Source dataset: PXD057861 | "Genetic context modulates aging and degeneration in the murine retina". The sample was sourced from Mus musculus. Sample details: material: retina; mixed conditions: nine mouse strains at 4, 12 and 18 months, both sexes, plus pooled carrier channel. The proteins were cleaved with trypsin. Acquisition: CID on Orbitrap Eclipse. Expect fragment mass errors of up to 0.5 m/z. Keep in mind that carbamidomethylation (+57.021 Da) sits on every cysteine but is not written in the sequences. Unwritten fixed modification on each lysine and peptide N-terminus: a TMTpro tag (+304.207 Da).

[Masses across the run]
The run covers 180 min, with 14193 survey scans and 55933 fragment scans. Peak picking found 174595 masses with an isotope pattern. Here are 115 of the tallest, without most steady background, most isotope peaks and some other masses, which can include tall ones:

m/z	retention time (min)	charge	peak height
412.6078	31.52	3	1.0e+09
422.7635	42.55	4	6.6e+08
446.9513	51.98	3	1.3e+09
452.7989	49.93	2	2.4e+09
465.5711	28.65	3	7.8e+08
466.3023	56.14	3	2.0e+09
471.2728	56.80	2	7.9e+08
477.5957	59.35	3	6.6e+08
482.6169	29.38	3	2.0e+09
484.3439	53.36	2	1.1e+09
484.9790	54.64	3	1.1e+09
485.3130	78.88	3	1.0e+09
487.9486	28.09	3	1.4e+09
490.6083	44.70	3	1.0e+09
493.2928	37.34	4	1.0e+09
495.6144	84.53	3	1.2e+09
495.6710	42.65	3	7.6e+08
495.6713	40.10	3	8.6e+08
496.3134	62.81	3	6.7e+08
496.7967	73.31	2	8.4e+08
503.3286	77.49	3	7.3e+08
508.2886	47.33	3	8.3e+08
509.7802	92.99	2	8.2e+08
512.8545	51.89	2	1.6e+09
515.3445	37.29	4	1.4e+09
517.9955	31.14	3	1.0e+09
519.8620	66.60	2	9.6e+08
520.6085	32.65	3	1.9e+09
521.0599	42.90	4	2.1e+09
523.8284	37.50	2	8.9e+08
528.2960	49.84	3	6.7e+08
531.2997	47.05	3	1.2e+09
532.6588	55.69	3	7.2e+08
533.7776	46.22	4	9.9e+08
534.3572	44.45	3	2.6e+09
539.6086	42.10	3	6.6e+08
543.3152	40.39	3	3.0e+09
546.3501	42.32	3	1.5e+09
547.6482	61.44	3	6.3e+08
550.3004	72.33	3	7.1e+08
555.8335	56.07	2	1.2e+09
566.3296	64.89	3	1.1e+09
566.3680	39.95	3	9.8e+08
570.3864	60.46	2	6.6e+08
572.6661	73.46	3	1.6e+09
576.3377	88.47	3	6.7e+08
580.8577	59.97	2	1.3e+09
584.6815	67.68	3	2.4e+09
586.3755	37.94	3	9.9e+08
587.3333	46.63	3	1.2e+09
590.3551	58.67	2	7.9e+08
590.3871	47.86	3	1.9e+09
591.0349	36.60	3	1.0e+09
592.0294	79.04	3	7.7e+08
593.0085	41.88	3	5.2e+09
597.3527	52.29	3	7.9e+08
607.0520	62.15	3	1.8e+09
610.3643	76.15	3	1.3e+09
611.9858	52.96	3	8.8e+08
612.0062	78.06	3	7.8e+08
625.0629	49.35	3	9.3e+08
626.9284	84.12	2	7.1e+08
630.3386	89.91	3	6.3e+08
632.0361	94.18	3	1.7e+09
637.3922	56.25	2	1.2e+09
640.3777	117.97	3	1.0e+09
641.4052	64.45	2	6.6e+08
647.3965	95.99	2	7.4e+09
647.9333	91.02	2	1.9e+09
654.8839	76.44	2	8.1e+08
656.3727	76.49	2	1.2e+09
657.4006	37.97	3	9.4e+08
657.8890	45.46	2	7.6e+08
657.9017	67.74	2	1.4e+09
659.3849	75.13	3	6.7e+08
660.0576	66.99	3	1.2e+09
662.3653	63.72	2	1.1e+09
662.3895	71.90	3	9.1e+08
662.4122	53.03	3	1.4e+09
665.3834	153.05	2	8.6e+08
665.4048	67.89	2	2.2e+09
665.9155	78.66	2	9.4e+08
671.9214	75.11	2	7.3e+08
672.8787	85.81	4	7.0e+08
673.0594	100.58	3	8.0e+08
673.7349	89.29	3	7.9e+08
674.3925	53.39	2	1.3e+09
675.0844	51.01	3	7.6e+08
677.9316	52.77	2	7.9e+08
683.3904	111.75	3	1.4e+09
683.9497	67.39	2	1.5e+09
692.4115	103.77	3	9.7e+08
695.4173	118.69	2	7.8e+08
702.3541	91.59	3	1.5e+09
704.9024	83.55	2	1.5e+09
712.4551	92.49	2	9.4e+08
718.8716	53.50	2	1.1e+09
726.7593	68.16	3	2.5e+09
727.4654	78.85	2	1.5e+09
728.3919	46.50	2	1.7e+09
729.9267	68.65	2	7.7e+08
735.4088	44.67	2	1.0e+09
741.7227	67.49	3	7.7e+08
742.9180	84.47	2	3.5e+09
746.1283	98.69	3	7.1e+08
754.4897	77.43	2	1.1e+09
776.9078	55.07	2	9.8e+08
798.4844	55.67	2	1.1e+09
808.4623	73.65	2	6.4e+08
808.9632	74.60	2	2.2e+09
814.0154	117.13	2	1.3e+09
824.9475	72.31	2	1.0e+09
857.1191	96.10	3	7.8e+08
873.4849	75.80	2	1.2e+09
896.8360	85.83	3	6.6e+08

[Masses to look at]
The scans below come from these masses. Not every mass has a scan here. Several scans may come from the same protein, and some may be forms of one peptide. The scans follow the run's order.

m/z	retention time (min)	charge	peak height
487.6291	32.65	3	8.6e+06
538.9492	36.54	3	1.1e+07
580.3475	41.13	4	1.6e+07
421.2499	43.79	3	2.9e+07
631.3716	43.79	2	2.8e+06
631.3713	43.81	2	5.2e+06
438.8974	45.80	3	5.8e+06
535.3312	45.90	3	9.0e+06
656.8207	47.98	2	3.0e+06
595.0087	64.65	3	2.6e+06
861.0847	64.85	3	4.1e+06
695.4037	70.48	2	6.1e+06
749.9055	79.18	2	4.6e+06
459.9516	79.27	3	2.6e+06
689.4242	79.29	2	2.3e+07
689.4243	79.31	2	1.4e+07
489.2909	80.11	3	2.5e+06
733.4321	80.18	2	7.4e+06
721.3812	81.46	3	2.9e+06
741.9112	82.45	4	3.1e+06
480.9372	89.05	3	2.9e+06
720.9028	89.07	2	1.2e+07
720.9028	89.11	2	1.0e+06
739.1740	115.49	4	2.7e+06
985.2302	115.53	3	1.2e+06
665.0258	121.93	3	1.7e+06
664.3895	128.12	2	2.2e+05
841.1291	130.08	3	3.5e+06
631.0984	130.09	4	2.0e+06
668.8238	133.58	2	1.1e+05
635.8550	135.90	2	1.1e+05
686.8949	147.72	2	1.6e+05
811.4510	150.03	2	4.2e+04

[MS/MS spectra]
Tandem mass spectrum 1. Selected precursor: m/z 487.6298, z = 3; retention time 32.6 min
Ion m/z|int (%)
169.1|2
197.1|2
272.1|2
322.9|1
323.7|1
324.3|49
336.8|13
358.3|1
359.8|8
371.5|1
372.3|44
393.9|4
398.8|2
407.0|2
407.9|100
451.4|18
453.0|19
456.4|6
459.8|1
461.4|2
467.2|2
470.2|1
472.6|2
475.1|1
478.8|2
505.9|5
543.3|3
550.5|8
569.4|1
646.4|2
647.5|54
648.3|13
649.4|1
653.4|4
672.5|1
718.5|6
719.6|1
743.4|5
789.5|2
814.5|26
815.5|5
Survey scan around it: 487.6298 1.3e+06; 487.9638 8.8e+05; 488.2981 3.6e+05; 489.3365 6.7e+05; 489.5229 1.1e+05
Candidates:
1) THEAAPVK: secure, 99%
Peak identities:
| m/z | ion |
|---|---|
| 407.9 | b5++ |
| 647.5 | y3 |
| 324.3 | y3++ |
| 372.3 | b4++ |
| 814.5 | b5 |
| 451.4 | y1 or y6-NH3++ |
| 648.3 | y3 isotope |
| 336.8 | b3++ |
| 359.8 | y4++ |
| 550.5 | y2 |
| 718.5 | y4 |
| 456.4 | b6++ |
| 743.4 | b4 |
| 815.5 | b5 isotope |
| 505.9 | b7++ |
| 543.3 | b2 |
| 789.5 | y5 |
| 272.1 | b2++ |
| 719.6 | y4 isotope |

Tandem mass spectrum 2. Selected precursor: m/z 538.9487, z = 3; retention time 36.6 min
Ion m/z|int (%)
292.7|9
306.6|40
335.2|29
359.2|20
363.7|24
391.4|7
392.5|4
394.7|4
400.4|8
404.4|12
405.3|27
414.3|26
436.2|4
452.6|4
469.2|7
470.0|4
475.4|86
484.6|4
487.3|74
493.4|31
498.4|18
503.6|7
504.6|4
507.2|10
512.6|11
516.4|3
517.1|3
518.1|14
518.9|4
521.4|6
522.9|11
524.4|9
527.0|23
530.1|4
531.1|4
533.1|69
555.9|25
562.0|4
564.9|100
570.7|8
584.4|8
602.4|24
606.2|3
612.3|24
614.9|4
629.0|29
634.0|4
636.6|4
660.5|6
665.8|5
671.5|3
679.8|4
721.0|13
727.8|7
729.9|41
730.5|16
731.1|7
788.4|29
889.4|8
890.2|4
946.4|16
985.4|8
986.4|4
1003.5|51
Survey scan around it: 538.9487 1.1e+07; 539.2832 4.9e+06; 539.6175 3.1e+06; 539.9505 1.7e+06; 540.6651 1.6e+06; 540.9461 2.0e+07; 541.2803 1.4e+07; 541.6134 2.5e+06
Candidates:
1) VAHGGTWDQPSR: secure, 99%
Peak identities:
| m/z | ion |
|---|---|
| 564.9 | b8++ |
| 475.4 | b2 |
| 487.3 | y4 |
| 533.1 | p-H2O+++ |
| 1003.5 | y9 |
| 306.6 | b3++ |
| 493.4 | y9-H2O++ |
| 629.0 | b9++ |
| 788.4 | y6 |
| 335.2 | b4++ |
| 405.3 | b6-H2O++ |
| 414.3 | b6++ |
| 555.9 | b8-H2O++ |
| 363.7 | b5++ |
| 612.3 | b3 |
| 602.4 | y5 |
| 359.2 | y3 |
| 498.4 | b7-H2O++ |
| 946.4 | y8 |
| 721.0 | b11++ |
| 404.4 | b1 |
| 507.2 | b7++ |
| 889.4 | y7 |
| 570.7 | y10++ |
| 584.4 | a3 or y5-H2O |
| 890.2 | y7 isotope |
| 394.7 | y6++ |

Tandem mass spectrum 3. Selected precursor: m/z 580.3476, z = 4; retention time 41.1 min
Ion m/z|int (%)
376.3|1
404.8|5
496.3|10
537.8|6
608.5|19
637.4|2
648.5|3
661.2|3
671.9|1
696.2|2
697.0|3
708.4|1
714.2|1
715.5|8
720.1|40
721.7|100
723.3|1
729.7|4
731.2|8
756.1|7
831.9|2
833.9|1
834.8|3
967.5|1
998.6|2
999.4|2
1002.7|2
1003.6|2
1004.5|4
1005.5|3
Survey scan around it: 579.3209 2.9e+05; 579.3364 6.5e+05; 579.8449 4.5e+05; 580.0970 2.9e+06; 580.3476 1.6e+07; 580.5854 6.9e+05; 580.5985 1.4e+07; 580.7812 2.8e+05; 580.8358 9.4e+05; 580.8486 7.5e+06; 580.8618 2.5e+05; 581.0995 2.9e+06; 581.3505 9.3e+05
Candidates:
1) AKPVSSKPDSAYR: probable, 85%
Peak identities:
| m/z | ion |
|---|---|
| 608.5 | b9+++ |
| 496.3 | y4 |
| 715.5 | b12+++ |
| 756.1 | y11++ |
| 404.8 | b2++ |
| 1004.5 | b4 |
| 648.5 | y12+++ |
| 708.4 | y6 |

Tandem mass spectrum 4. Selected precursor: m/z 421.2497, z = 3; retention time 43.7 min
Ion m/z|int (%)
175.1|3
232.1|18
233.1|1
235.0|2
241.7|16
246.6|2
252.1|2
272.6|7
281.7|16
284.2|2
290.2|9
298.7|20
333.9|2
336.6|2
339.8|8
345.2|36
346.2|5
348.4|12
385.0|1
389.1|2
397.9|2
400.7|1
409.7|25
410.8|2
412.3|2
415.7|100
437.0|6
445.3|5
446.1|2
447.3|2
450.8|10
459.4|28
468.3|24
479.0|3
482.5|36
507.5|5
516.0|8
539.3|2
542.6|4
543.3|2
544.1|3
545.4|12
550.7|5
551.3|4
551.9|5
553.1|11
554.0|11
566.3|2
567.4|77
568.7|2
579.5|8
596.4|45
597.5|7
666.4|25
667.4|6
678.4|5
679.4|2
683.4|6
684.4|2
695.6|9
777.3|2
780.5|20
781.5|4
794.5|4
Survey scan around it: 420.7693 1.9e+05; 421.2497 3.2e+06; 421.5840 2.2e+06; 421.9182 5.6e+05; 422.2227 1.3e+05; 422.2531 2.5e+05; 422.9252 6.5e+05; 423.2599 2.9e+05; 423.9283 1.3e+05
Candidates:
1) YVVNHLGR: secure, 99%
Peak identities:
| m/z | ion |
|---|---|
| 415.7 | p-H2O+++ |
| 567.4 | b2 |
| 596.4 | y5 |
| 345.2 | y3 |
| 482.5 | y4 |
| 459.4 | b5++ |
| 666.4 | b3 |
| 468.3 | b1 |
| 298.7 | y5++ |
| 780.5 | b4 |
| 232.1 | y2 |
| 241.7 | y4++ |
| 348.4 | y6++ |
| 695.6 | y6 |
| 516.0 | b6++ |
| 597.5 | y5 isotope |
| 667.4 | b3 isotope |
| 678.4 | y6-NH3 |
| 781.5 | b4 isotope |
| 794.5 | y7 |
| 175.1 | y1 |
| 397.9 | y7++ |
| 679.4 | y6-NH3 isotope |

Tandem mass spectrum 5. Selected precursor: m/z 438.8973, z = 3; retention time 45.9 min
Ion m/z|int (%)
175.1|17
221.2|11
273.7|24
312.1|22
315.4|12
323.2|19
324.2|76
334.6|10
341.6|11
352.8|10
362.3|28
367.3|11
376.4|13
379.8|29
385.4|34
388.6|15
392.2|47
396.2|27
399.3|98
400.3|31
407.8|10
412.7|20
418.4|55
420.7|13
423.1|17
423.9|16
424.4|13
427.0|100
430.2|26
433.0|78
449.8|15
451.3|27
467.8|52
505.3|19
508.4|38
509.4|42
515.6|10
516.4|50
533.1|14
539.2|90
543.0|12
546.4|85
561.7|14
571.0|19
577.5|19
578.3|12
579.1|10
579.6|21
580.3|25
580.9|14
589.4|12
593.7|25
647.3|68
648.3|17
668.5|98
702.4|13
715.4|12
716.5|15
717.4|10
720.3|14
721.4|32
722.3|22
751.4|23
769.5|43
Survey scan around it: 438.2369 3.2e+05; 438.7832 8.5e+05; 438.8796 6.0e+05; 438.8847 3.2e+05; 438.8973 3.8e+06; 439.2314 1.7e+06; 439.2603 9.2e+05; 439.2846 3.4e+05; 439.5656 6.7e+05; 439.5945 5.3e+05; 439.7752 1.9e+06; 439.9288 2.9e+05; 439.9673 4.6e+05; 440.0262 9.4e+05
Candidates:
1) SFETFSHR: secure, 99%
Peak identities:
| m/z | ion |
|---|---|
| 399.3 | y3 |
| 668.5 | b3 |
| 539.2 | b2 |
| 546.4 | y4 |
| 433.0 | p-H2O+++ |
| 324.2 | y5++ |
| 647.3 | y5 |
| 392.2 | b1 |
| 769.5 | b4 |
| 385.4 | b4++ |
| 400.3 | y3 isotope |
| 273.7 | y4++ |
| 312.1 | y2 |
| 571.0 | b7++ |
| 175.1 | y1 |
| 648.3 | y5 isotope |

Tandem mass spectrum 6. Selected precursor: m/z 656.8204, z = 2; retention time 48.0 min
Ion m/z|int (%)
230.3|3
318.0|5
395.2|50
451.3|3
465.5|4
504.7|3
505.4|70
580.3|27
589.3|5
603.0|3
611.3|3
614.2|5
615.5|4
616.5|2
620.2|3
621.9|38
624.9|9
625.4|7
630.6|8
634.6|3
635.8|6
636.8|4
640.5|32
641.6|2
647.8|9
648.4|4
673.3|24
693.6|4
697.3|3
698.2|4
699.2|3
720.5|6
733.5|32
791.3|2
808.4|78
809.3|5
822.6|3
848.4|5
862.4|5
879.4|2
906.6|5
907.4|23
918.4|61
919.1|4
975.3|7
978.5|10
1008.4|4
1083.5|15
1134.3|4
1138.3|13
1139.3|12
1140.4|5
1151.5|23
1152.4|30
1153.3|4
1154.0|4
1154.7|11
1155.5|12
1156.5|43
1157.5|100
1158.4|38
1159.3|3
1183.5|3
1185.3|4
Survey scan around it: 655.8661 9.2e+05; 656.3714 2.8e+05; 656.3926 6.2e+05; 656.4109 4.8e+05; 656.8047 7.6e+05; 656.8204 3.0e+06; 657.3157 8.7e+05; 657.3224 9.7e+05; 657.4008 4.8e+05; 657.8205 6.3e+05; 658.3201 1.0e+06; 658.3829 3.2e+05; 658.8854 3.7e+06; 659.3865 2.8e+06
Candidates:
1) CDLDVACR: secure, 99%
Peak identities:
| m/z | ion |
|---|---|
| 808.4 | b4 |
| 505.4 | y4 |
| 733.5 | y6 |
| 580.3 | b2 |
| 907.4 | b5 |
| 978.5 | b6 |
| 647.8 | p-H2O++ |
| 809.3 | b4 isotope |
| 848.4 | y7 |
| 318.0 | y2-NH3 |
| 620.2 | y5 |

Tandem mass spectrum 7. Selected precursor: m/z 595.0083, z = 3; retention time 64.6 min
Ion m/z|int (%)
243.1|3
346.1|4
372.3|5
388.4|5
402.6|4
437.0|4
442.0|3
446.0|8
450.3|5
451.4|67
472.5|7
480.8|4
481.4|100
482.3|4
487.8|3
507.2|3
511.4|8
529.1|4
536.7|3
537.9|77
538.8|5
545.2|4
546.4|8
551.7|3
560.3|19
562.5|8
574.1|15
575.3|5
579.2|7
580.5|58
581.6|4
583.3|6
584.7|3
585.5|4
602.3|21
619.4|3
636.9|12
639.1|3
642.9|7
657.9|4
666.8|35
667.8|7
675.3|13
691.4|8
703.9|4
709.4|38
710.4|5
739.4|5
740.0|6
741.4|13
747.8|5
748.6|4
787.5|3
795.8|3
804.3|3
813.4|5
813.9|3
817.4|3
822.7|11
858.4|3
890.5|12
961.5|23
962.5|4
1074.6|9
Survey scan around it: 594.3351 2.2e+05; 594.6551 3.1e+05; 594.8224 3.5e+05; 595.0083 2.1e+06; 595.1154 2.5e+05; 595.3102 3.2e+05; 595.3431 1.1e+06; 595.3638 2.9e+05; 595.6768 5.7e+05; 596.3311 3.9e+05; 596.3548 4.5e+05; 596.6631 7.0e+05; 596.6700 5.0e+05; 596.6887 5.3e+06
Candidates:
1) QLESQALEEK: secure, 99%
Peak identities:
| m/z | ion |
|---|---|
| 481.4 | b6++ |
| 537.9 | b7++ |
| 451.4 | y1 |
| 580.5 | y2 |
| 709.4 | y3 |
| 666.8 | b9++ |
| 961.5 | b6 |
| 602.3 | b8++ |
| 675.3 | b3 |
| 890.5 | b5 |
| 1074.6 | b7 |
| 446.0 | b5++ |
| 511.4 | y6++ |
| 691.4 | y3-H2O |
| 546.4 | b2 |
| 710.4 | y3 isotope |
| 581.6 | y2 isotope |
| 962.5 | b6 isotope |
| 619.4 | y8++ |

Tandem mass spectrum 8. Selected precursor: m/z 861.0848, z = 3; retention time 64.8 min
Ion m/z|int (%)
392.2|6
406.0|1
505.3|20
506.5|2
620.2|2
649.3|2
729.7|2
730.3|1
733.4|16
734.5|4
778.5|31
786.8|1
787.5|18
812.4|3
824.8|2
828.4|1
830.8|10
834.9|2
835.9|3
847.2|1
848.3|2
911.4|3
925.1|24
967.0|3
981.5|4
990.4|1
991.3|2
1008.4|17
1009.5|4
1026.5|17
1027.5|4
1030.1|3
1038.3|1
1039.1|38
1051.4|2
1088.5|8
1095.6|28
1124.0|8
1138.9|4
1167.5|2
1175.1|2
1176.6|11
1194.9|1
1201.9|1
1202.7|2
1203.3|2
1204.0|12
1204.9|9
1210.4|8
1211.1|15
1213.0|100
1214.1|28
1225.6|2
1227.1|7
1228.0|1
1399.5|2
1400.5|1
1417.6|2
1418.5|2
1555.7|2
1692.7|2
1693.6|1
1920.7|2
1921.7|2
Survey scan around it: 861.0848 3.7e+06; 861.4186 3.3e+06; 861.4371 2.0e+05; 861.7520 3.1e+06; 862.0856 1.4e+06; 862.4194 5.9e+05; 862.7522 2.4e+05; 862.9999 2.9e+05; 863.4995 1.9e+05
Compared with scan 6, the neutral mass is about 1268.61 Da heavier. The peaks in common include scan 6's y5, y6 and y7.
Candidates:
1) SPCYVDKDCDLDVACR: secure, 99%
Peak identities:
| m/z | ion |
|---|---|
| 1039.1 | b12++ |
| 778.5 | y10++ |
| 1095.6 | y15++ |
| 925.1 | b10++ |
| 787.5 | b8++ |
| 1026.5 | b6 |
| 1008.4 | y8 |
| 733.4 | y6 |
| 1204.0 | b15++ |
| 1088.5 | b13++ |
| 1124.0 | b14++ |
| 392.2 | b1 |
| 1027.5 | b6 isotope |
| 734.5 | y6 isotope |
| 1009.5 | y8 isotope |
| 981.5 | b11++ |
| 812.4 | b4 |
| 967.0 | y13++ |
| 911.4 | b5 |
| 835.9 | y11++ |
| 1030.1 | b12-H2O++ |
| 1555.7 | y10 |
| 848.3 | y7 |
| 620.2 | y5 |
| 649.3 | b3 |

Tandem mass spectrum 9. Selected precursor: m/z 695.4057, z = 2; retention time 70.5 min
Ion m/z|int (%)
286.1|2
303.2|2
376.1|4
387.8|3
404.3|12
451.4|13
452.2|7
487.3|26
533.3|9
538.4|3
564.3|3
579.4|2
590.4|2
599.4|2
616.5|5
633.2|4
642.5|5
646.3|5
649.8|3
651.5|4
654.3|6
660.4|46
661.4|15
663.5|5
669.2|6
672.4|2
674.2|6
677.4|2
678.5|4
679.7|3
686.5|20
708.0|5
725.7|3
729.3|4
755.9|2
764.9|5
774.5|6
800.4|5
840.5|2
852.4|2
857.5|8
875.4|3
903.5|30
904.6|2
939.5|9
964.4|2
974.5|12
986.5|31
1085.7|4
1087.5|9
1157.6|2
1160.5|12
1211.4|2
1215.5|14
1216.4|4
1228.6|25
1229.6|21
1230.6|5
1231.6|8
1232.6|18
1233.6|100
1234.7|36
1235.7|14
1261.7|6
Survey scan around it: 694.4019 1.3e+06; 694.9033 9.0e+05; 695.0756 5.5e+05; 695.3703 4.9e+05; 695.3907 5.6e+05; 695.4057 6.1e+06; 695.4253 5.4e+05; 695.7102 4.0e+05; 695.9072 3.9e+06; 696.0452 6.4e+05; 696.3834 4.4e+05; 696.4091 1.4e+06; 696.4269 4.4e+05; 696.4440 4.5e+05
Candidates:
1) VEQLEALQR: secure, 99%
Peak identities:
| m/z | ion |
|---|---|
| 986.5 | y8 |
| 903.5 | b5 |
| 487.3 | y4 |
| 686.5 | p-H2O++ |
| 661.4 | b3 |
| 1215.5 | b8 |
| 974.5 | b6 |
| 404.3 | b1 |
| 533.3 | b2 |
| 1087.5 | b7 |
| 857.5 | y7 |
| 774.5 | b4 |
| 1216.4 | b8 isotope |
| 729.3 | y6 |
| 303.2 | y2 |
| 840.5 | y7-NH3 |
| 286.1 | y2-NH3 |
| 904.6 | b5 isotope |
| 599.4 | y5-NH3 |

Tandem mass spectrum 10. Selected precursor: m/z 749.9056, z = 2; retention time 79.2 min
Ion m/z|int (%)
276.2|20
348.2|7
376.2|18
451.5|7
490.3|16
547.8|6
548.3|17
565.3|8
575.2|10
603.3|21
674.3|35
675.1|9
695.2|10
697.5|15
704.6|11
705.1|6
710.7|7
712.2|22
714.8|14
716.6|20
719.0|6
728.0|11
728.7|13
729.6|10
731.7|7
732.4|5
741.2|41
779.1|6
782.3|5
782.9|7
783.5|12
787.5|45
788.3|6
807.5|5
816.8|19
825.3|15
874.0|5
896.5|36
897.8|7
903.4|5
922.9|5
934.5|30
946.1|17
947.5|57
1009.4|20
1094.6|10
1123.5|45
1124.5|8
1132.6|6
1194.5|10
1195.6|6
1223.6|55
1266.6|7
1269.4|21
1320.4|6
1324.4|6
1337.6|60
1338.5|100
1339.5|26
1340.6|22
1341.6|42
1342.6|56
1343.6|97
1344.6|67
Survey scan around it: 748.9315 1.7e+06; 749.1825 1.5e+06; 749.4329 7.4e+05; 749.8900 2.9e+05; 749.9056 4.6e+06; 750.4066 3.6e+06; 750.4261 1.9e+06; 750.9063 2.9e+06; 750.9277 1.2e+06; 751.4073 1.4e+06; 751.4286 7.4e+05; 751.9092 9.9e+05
Candidates:
1) ANIAIFCETR: secure, 99%
Peak identities:
| m/z | ion |
|---|---|
| 1223.6 | b8 |
| 787.5 | b5 |
| 1123.5 | y9 |
| 741.2 | p-H2O++ |
| 896.5 | y7 |
| 674.3 | b4 |
| 934.5 | b6 |
| 712.2 | y5 |
| 603.3 | b3 |
| 276.2 | y2 |
| 1009.4 | y8 |
| 376.2 | b1 |
| 490.3 | b2 |
| 825.3 | y6 |
| 575.2 | a3 |
| 695.2 | y5-NH3 |
| 1094.6 | b7 |
| 1124.5 | y9 isotope |
| 565.3 | y4 |
| 348.2 | a1 |
| 788.3 | b5 isotope |

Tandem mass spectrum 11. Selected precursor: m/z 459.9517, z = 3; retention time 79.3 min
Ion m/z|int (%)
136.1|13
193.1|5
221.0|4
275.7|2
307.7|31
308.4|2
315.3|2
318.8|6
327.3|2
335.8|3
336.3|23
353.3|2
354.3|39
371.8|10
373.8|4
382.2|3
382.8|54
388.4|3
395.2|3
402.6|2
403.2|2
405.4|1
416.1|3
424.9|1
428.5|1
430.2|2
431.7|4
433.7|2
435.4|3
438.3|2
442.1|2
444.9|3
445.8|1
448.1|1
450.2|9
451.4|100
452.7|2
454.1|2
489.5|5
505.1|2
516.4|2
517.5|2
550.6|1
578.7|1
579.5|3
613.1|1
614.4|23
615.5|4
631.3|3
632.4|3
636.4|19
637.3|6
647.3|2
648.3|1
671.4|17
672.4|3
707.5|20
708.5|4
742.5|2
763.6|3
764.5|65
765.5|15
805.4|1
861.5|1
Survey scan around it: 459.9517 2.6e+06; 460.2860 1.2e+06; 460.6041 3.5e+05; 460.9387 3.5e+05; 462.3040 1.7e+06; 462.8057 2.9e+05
Candidates:
1) AIFAGYK: secure, 99%
Peak identities:
| m/z | ion |
|---|---|
| 451.4 | y1 |
| 764.5 | b5 |
| 382.8 | b5++ |
| 354.3 | b4++ |
| 307.7 | y2++ |
| 336.3 | y3++ |
| 614.4 | y2 |
| 707.5 | b4 |
| 636.4 | b3 |
| 671.4 | y3 |
| 765.5 | b5 isotope |
| 136.1 | imm. Y |
| 371.8 | y4++ |
| 637.3 | b3 isotope |
| 489.5 | b2 |
| 373.8 | b5-H2O++ |
| 615.5 | y2 isotope |
| 708.5 | b4 isotope |
| 672.4 | y3 isotope |
| 742.5 | y4 |

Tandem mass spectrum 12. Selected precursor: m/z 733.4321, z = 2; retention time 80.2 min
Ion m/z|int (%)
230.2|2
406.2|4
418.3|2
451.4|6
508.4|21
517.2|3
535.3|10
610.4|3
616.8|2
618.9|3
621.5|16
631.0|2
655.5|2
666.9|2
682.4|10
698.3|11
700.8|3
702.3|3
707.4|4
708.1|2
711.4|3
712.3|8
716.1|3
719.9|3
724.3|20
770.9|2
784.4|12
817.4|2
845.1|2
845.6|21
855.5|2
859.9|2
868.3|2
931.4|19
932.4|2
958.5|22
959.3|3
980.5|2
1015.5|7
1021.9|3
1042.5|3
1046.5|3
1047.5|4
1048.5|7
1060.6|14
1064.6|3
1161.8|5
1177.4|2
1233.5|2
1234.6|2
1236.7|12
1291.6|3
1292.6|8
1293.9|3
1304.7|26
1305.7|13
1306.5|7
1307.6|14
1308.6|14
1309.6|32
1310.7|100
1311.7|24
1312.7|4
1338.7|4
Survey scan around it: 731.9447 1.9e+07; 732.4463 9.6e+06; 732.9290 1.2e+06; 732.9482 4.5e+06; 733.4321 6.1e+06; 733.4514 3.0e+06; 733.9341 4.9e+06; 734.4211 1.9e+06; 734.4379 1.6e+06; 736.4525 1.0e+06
Candidates:
1) TEFYLGK: secure, 99%
Peak identities:
| m/z | ion |
|---|---|
| 958.5 | b5 |
| 508.4 | y2 |
| 845.6 | b4 |
| 724.3 | p-H2O++ |
| 931.4 | y5 |
| 621.5 | y3 |
| 1060.6 | y6 |
| 784.4 | y4 |
| 682.4 | b3 |
| 535.3 | b2 |
| 1015.5 | b6 |
| 451.4 | y1 |
| 406.2 | b1 |
| 1042.5 | y6-H2O |
| 517.2 | b2-H2O |
| 959.3 | b5 isotope |
| 932.4 | y5 isotope |
| 817.4 | a4 |

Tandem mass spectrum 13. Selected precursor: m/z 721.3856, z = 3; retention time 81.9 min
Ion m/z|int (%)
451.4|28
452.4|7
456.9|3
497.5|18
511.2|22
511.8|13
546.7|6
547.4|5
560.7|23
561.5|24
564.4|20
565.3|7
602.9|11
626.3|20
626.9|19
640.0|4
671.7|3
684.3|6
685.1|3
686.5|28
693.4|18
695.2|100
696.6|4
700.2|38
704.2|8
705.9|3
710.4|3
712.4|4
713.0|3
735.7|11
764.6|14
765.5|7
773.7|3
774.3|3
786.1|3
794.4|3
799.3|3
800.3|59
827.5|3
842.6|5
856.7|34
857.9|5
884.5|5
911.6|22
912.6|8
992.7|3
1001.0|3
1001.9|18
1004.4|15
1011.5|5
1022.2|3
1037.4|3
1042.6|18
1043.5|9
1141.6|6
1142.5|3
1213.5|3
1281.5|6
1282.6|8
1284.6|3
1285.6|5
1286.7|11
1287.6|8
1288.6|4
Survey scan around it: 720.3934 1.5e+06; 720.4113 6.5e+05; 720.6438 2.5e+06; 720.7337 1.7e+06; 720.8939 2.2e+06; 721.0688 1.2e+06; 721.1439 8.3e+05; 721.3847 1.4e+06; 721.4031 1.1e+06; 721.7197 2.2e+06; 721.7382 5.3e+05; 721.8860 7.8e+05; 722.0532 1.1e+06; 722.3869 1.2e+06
Candidates:
1) FSQCGHVMFAEIK: secure, 99%
Peak identities:
| m/z | ion |
|---|---|
| 800.3 | b11++ |
| 700.2 | b9++ |
| 856.7 | b12++ |
| 451.4 | y1 |
| 560.7 | b7++ |
| 911.6 | y5 |
| 511.2 | b6++ or a2 |
| 564.4 | y2 |
| 626.3 | b8++ |
| 693.4 | y3 |
| 1042.6 | y6 |
| 764.6 | y4 |
| 735.7 | b10++ |
| 1043.5 | y6 isotope |
| 912.6 | y5 isotope |
| 765.5 | y4 isotope |
| 565.3 | y2 isotope |
| 547.4 | y2-NH3 |
| 884.5 | b5 |
| 640.0 | y8++ |
| 827.5 | b4 |

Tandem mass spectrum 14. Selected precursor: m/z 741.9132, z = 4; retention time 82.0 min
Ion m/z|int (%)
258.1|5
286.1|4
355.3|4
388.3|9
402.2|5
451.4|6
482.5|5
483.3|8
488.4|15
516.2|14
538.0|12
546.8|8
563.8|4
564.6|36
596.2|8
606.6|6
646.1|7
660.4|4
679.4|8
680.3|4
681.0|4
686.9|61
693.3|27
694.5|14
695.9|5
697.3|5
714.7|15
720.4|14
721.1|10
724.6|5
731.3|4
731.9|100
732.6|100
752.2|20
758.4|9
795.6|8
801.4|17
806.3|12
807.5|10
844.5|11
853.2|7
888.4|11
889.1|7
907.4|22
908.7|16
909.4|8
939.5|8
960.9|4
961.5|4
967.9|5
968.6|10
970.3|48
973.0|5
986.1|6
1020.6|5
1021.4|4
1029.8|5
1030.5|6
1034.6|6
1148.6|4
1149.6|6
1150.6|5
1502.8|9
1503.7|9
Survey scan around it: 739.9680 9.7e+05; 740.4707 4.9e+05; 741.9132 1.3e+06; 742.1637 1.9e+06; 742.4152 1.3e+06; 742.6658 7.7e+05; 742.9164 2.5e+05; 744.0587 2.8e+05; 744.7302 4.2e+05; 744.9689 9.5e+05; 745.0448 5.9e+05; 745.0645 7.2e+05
Candidates:
1) LQQENLKPQEQLTLEPYER: secure, 99%
Peak identities:
| m/z | ion |
|---|---|
| 731.9 | b7++ |
| 564.6 | y4 |
| 693.3 | y5 |
| 907.4 | y7 |
| 752.2 | y12++ |
| 694.5 | y5 isotope |
| 806.3 | y6 |
| 844.5 | b9++ |
| 1503.7 | y12 isotope |
| 1502.8 | y12 |
| 1030.5 | b6 |
| 1029.8 | b12++ |
| 973.0 | b11++ |
| 967.9 | y13++ |
| 1148.6 | y9 |
| 286.1 | y2-H2O |

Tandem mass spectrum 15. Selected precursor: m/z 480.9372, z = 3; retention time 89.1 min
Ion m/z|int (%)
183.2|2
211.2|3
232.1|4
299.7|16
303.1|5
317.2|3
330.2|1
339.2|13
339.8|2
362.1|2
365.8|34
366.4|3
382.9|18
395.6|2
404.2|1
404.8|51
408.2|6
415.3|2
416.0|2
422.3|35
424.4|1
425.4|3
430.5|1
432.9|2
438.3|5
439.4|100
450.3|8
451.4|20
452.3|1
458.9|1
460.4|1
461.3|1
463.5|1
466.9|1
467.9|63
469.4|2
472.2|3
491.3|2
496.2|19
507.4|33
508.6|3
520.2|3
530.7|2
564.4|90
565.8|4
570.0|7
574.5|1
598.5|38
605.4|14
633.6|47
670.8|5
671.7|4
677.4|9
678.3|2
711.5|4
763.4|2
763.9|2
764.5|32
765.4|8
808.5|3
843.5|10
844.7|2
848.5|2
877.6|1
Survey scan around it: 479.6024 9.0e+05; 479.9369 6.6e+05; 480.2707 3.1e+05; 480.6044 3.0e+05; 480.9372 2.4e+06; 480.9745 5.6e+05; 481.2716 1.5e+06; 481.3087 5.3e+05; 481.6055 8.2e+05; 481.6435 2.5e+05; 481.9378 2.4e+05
Candidates:
1) LGSAMIGGFAGR: secure, 99%
Peak identities:
| m/z | ion |
|---|---|
| 439.4 | b6++ |
| 564.4 | y6 |
| 467.9 | b7++ |
| 404.8 | y8++ |
| 633.6 | b4 |
| 507.4 | y5 |
| 764.5 | b5 |
| 496.2 | b8++ |
| 382.9 | b5++ |
| 605.4 | b10++ |
| 339.2 | y7++ |
| 677.4 | y7 |
| 765.4 | b5 isotope |
| 450.3 | y4 |
| 570.0 | b9++ |
| 303.1 | y3 |
| 232.1 | y2 |
| 808.5 | y8 |
| 678.3 | y7 isotope |

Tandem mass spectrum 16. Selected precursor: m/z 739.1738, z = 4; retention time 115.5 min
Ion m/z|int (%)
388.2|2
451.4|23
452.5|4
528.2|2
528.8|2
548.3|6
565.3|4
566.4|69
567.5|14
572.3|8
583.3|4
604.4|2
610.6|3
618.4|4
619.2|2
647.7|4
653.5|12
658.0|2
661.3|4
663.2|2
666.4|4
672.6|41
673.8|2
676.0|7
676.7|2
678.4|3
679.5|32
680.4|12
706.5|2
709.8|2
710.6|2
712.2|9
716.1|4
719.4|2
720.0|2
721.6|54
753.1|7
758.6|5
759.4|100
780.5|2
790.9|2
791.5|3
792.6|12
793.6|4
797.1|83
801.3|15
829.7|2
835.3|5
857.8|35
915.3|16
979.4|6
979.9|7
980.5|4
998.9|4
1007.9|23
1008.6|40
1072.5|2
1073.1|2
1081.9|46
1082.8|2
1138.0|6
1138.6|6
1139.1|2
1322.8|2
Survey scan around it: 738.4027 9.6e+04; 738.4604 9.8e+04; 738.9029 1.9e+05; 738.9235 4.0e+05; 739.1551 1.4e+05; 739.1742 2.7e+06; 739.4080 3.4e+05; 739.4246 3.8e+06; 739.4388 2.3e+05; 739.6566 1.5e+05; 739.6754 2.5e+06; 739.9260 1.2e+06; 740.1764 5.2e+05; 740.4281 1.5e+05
Candidates:
1) KLGGSLADSYLDEGFLLDK: secure, 99%
Peak identities:
| m/z | ion |
|---|---|
| 566.4 | y2 |
| 1081.9 | b15++ |
| 857.8 | b11++ |
| 679.5 | y3 |
| 451.4 | y1 |
| 1007.9 | b14++ |
| 915.3 | b12++ |
| 801.3 | b10++ |
| 567.5 | y2 isotope |
| 792.6 | y4 |
| 680.4 | y3 isotope |
| 676.0 | b8++ |
| 548.3 | y2-H2O |
| 793.6 | y4 isotope |
| 452.5 | y1 isotope |
| 618.4 | b7++ |
| 1322.8 | a8 |

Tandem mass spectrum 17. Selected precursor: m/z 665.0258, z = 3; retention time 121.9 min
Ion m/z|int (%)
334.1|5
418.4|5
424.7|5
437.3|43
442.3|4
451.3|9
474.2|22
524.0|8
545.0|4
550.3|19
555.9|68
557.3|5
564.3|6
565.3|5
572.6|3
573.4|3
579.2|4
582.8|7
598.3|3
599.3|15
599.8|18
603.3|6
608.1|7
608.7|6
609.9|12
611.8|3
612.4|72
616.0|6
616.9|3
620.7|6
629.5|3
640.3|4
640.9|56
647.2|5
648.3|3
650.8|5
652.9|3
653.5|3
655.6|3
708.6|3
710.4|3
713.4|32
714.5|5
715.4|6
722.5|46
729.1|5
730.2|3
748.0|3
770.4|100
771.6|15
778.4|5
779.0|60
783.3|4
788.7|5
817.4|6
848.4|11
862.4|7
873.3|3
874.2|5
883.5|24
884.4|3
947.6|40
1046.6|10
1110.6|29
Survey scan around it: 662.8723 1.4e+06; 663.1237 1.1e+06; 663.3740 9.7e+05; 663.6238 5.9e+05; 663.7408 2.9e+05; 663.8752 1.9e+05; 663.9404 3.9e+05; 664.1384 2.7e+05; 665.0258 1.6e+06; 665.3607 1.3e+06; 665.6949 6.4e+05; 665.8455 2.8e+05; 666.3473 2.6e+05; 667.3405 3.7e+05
Candidates:
1) LGEEDVYIGYLPLAH: secure, 99%
Peak identities:
| m/z | ion |
|---|---|
| 770.4 | y7 |
| 612.4 | b8++ |
| 555.9 | b7++ |
| 779.0 | b11++ |
| 640.9 | b9++ |
| 722.5 | b10++ |
| 437.3 | y4 |
| 947.6 | b6 |
| 713.4 | y6 |
| 1110.6 | b7 |
| 883.5 | y8 |
| 474.2 | b6++ |
| 550.3 | y5 |
| 771.6 | y7 isotope |
| 848.4 | b5 |
| 1046.6 | y9 |
| 524.0 | y9++ |
| 715.4 | b4-H2O |
| 418.4 | b1 |
| 714.5 | y6 isotope |
| 442.3 | y8++ |
| 573.4 | y10++ |
| 884.4 | y8 isotope |

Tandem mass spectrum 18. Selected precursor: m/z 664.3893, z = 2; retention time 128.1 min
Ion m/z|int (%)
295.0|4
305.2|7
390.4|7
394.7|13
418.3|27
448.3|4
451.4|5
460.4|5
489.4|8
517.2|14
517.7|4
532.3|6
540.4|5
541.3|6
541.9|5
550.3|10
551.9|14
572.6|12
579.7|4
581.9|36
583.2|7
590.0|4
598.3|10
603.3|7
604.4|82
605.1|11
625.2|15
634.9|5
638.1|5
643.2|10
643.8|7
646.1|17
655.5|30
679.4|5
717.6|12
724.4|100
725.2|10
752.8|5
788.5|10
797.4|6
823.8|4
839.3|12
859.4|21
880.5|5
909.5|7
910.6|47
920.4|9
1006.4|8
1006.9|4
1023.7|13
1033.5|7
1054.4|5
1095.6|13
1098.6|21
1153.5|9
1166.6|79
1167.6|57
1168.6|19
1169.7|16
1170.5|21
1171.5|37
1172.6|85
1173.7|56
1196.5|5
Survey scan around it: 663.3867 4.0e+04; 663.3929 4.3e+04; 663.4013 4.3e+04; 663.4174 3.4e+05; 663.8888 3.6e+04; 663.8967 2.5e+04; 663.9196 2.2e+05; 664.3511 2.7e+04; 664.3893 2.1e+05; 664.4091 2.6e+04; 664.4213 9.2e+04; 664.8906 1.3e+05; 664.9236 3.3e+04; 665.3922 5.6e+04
Candidates:
1) LADIAAFFR: secure, 99%
Peak identities:
| m/z | ion |
|---|---|
| 724.4 | y6 |
| 604.4 | b3 |
| 910.6 | y8 |
| 655.5 | p-H2O++ |
| 418.3 | b1 |
| 859.4 | b6 |
| 839.3 | y7 |
| 717.6 | b4 |
| 788.5 | b5 |
| 1153.5 | b8 |
| 1006.4 | b7 |
| 489.4 | b2 |
| 305.2 | y2-NH3 |
| 390.4 | a1 |
| 540.4 | y4 |

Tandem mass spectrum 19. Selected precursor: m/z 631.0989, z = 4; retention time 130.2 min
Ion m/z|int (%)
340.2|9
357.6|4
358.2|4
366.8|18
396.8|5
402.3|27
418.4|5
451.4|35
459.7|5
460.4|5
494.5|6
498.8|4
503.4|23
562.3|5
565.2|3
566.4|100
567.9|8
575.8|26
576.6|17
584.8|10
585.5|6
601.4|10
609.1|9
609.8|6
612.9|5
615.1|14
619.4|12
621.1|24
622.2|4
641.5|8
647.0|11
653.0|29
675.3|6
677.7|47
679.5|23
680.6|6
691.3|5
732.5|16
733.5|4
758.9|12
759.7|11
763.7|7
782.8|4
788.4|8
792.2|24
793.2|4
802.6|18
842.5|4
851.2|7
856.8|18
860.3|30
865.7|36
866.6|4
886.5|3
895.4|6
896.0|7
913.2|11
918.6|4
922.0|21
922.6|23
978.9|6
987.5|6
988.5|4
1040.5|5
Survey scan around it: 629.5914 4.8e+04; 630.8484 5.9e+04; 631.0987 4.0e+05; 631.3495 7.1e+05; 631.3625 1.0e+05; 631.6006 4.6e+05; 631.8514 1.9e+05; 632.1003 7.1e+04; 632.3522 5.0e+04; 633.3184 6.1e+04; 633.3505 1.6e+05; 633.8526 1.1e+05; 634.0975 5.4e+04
Relative to scan 16, the neutral mass is about 432.30 Da lighter. The peaks in common include scan 16's y1, y2 and y3. Moved by the same mass, divided by the ion's charge: scan 16's b7++ to 402.3 (b6++ here), b10++ to 584.8 (b9++ here), b11++ to 641.5 (b10++ here), b14++ to 792.2 (b13++ here), b15++ to 865.7 (b14++ here).
Candidates:
1) LGGSLADSYLDEGFLLDK: secure, 99%
Peak identities:
| m/z | ion |
|---|---|
| 566.4 | y2 |
| 677.7 | y9++ |
| 865.7 | b14++ |
| 451.4 | y1 |
| 860.3 | y12++ |
| 402.3 | b6++ |
| 792.2 | b13++ |
| 621.1 | y8++ |
| 679.5 | y3 |
| 922.0 | b15++ |
| 802.6 | y11++ |
| 366.8 | b5++ |
| 732.5 | b5 |
| 619.4 | b4 |
| 758.9 | y10++ |
| 913.2 | b15-H2O++ |
| 601.4 | b4-H2O |
| 584.8 | b9++ |
| 641.5 | b10++ |
| 680.6 | y3 isotope |
| 396.8 | y4++ |
| 418.4 | b1 |
| 733.5 | b5 isotope |
| 918.6 | b7 |

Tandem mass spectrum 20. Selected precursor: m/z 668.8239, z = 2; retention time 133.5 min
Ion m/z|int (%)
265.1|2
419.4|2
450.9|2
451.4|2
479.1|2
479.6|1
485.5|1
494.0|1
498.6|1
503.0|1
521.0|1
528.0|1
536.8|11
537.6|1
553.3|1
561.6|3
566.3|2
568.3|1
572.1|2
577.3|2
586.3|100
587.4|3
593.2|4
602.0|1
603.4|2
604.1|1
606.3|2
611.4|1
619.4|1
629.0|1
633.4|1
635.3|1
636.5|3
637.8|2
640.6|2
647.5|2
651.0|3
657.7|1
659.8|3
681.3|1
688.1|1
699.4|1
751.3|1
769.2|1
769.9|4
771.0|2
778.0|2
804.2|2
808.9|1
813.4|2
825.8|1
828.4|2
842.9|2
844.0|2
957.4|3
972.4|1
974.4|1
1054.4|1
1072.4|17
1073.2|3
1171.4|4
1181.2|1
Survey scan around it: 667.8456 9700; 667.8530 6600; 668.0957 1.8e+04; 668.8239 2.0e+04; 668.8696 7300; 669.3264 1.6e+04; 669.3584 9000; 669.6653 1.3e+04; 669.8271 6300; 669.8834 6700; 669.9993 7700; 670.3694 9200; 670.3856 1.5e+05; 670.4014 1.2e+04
Candidates:
1) NFDFEDVF: probable, 90%
Peak identities:
| m/z | ion |
|---|---|
| 1072.4 | b6 |
| 536.8 | b6++ |
| 1171.4 | b7 |
| 957.4 | b5 |
| 659.8 | p-H2O++ |
| 828.4 | b4 |

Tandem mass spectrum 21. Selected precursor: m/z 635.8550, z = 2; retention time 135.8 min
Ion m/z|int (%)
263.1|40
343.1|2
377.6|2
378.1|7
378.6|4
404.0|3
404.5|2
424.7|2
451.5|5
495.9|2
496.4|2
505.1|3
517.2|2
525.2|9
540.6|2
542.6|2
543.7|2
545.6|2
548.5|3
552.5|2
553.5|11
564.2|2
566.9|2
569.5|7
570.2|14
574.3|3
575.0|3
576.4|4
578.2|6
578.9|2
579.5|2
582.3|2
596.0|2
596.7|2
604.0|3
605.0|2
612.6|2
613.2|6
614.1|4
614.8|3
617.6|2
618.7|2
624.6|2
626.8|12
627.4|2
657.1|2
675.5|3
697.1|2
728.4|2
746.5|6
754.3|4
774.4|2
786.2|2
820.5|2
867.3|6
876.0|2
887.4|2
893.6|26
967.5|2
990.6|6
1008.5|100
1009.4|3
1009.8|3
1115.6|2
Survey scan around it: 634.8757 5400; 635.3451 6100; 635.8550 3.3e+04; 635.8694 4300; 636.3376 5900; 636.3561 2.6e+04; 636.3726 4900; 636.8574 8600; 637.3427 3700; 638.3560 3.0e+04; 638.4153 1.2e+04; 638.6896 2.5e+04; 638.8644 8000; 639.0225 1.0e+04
Candidates:
1) VLGTAFDPF: secure, 99%
Peak identities:
| m/z | ion |
|---|---|
| 1008.5 | b7 |
| 263.1 | y2 |
| 893.6 | b6 |
| 626.8 | p-H2O++ |
| 525.2 | y4 |
| 378.1 | y3 |
| 746.5 | b5 |
| 578.2 | y5-H2O |
| 990.6 | b7-H2O |
| 754.3 | y7 |
| 675.5 | b4 |
| 1009.4 | b7 isotope |
| 574.3 | b3 |
| 728.4 | b5-H2O |

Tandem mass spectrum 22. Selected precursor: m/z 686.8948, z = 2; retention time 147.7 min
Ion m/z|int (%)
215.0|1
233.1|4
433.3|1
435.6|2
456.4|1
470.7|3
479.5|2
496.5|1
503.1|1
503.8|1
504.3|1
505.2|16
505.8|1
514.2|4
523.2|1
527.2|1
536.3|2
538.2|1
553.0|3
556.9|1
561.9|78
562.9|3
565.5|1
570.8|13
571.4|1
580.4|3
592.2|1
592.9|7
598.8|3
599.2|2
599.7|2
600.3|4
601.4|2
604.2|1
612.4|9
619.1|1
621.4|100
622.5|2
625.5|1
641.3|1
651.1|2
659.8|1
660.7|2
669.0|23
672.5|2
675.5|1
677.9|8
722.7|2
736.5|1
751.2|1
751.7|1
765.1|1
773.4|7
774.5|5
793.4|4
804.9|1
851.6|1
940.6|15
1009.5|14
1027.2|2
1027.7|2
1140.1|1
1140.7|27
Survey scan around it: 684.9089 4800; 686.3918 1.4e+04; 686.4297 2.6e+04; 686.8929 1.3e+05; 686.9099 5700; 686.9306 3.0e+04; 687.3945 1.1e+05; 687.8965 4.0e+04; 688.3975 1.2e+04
Candidates:
1) GIFNGFSITL: secure, 99%
Peak identities:
| m/z | ion |
|---|---|
| 1140.7 | b8 |
| 940.6 | b6 |
| 1009.5 | b7-H2O |
| 677.9 | p-H2O++ |
| 233.1 | y2 |
| 793.4 | b5 |
| 580.4 | y5 |
| 1027.7 | b7 |

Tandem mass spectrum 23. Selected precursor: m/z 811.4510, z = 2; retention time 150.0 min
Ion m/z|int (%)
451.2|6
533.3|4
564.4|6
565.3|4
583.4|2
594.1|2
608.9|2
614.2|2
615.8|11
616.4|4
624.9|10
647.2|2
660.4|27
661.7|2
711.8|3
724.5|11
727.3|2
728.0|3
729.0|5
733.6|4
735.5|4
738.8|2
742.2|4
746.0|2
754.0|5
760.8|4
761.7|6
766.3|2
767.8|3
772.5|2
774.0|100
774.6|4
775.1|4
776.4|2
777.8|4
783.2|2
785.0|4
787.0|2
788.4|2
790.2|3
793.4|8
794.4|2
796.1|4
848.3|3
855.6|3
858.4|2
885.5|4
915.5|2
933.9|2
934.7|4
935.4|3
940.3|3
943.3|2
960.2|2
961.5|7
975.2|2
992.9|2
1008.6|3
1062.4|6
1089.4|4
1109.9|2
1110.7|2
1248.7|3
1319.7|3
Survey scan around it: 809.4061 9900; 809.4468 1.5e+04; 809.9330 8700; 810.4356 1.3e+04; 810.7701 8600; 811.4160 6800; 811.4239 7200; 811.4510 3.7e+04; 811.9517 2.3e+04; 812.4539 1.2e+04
Candidates:
1) DIPAFLTWAQVG: probable, 90%
Peak identities:
| m/z | ion |
|---|---|
| 774.0 | y7 |
| 961.5 | b6 |
| 1062.4 | b7 |
| 533.3 | b2 |
| 1089.4 | y10 |
| 1248.7 | b8 |
| 1319.7 | b9 |
| 848.3 | b5 |

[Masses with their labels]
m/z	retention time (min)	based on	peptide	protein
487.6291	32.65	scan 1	THEAAPVK	Hk2
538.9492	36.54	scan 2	VAHGGTWDQPSR	Aldh3a1
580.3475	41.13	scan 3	AKPVSSKPDSAYR	Acsl3
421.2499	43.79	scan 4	YVVNHLGR	Ndufa9
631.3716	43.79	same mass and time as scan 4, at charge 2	YVVNHLGR	Ndufa9
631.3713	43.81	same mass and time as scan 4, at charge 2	YVVNHLGR	Ndufa9
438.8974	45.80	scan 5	SFETFSHR	Aldh3a1
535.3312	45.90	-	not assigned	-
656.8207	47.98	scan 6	CDLDVACR	Aldh3a1 (or a close relative)
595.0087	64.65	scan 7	QLESQALEEK	Metap2
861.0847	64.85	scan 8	SPCYVDKDCDLDVACR	Aldh3a1
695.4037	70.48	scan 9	VEQLEALQR	Aldh3a1
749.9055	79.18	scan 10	ANIAIFCETR	Acsl3
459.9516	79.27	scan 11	AIFAGYK	Rpl35a
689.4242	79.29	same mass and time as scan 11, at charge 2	AIFAGYK	Rpl35a
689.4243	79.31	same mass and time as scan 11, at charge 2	AIFAGYK	Rpl35a
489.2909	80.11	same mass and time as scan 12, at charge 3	TEFYLGK	Rpl35a
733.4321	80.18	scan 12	TEFYLGK	Rpl35a
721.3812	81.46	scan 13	FSQCGHVMFAEIK	Myef2
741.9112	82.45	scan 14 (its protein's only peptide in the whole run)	LQQENLKPQEQLTLEPYER	Fbll1 (rests on one peptide)
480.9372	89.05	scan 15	LGSAMIGGFAGR	Myef2
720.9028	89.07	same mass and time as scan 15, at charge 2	LGSAMIGGFAGR	Myef2
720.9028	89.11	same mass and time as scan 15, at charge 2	LGSAMIGGFAGR	Myef2
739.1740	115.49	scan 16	KLGGSLADSYLDEGFLLDK	Cct2
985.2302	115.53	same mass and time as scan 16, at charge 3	KLGGSLADSYLDEGFLLDK	Cct2
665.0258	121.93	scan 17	LGEEDVYIGYLPLAH	Acsl3
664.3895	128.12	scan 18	LADIAAFFR	Trio
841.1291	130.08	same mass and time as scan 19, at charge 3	LGGSLADSYLDEGFLLDK	Cct2
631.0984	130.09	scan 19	LGGSLADSYLDEGFLLDK	Cct2
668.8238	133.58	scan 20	NFDFEDVF	Ndufa9
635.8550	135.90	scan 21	VLGTAFDPF	Hsph1
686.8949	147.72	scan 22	GIFNGFSITL	Slc25a3
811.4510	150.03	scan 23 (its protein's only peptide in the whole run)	DIPAFLTWAQVG	Smg6 (rests on one peptide)

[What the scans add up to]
- Scans 2, 5, 6, 8 and 9: 5 peptides of Aldehyde dehydrogenase, dimeric NADP-preferring (Aldh3a1, P47739). These scans cover residues 27-35, 215-230, 303-314 and 418-425 of its 453 residues. 1 of the peptides could also come from a close relative.
- Scans 3, 10 and 17: 3 peptides of Fatty acid CoA ligase Acsl3 (Acsl3, Q9CZW4). These scans cover residues 57-69, 160-169 and 318-332 of its 720 residues.
- Scans 4 and 20: 2 peptides of NADH dehydrogenase [ubiquinone] 1 alpha subcomplex subunit 9, mitochondrial (Ndufa9, Q9DC69). These scans cover residues 68-75 and 138-145 of its 377 residues.
- Scans 11 and 12: 2 peptides of Large ribosomal subunit protein eL33 (Rpl35a, O55142). These scans cover residues 9-15 and 39-45 of its 110 residues.
- Scans 13 and 15: 2 peptides of Myelin expression factor 2 (Myef2, Q8C854). These scans cover residues 426-437 and 534-546 of its 591 residues.
- Scans 16 and 19: 2 peptides of T-complex protein 1 subunit beta (Cct2, P80314). These scans cover residues 204-222 of its 535 residues.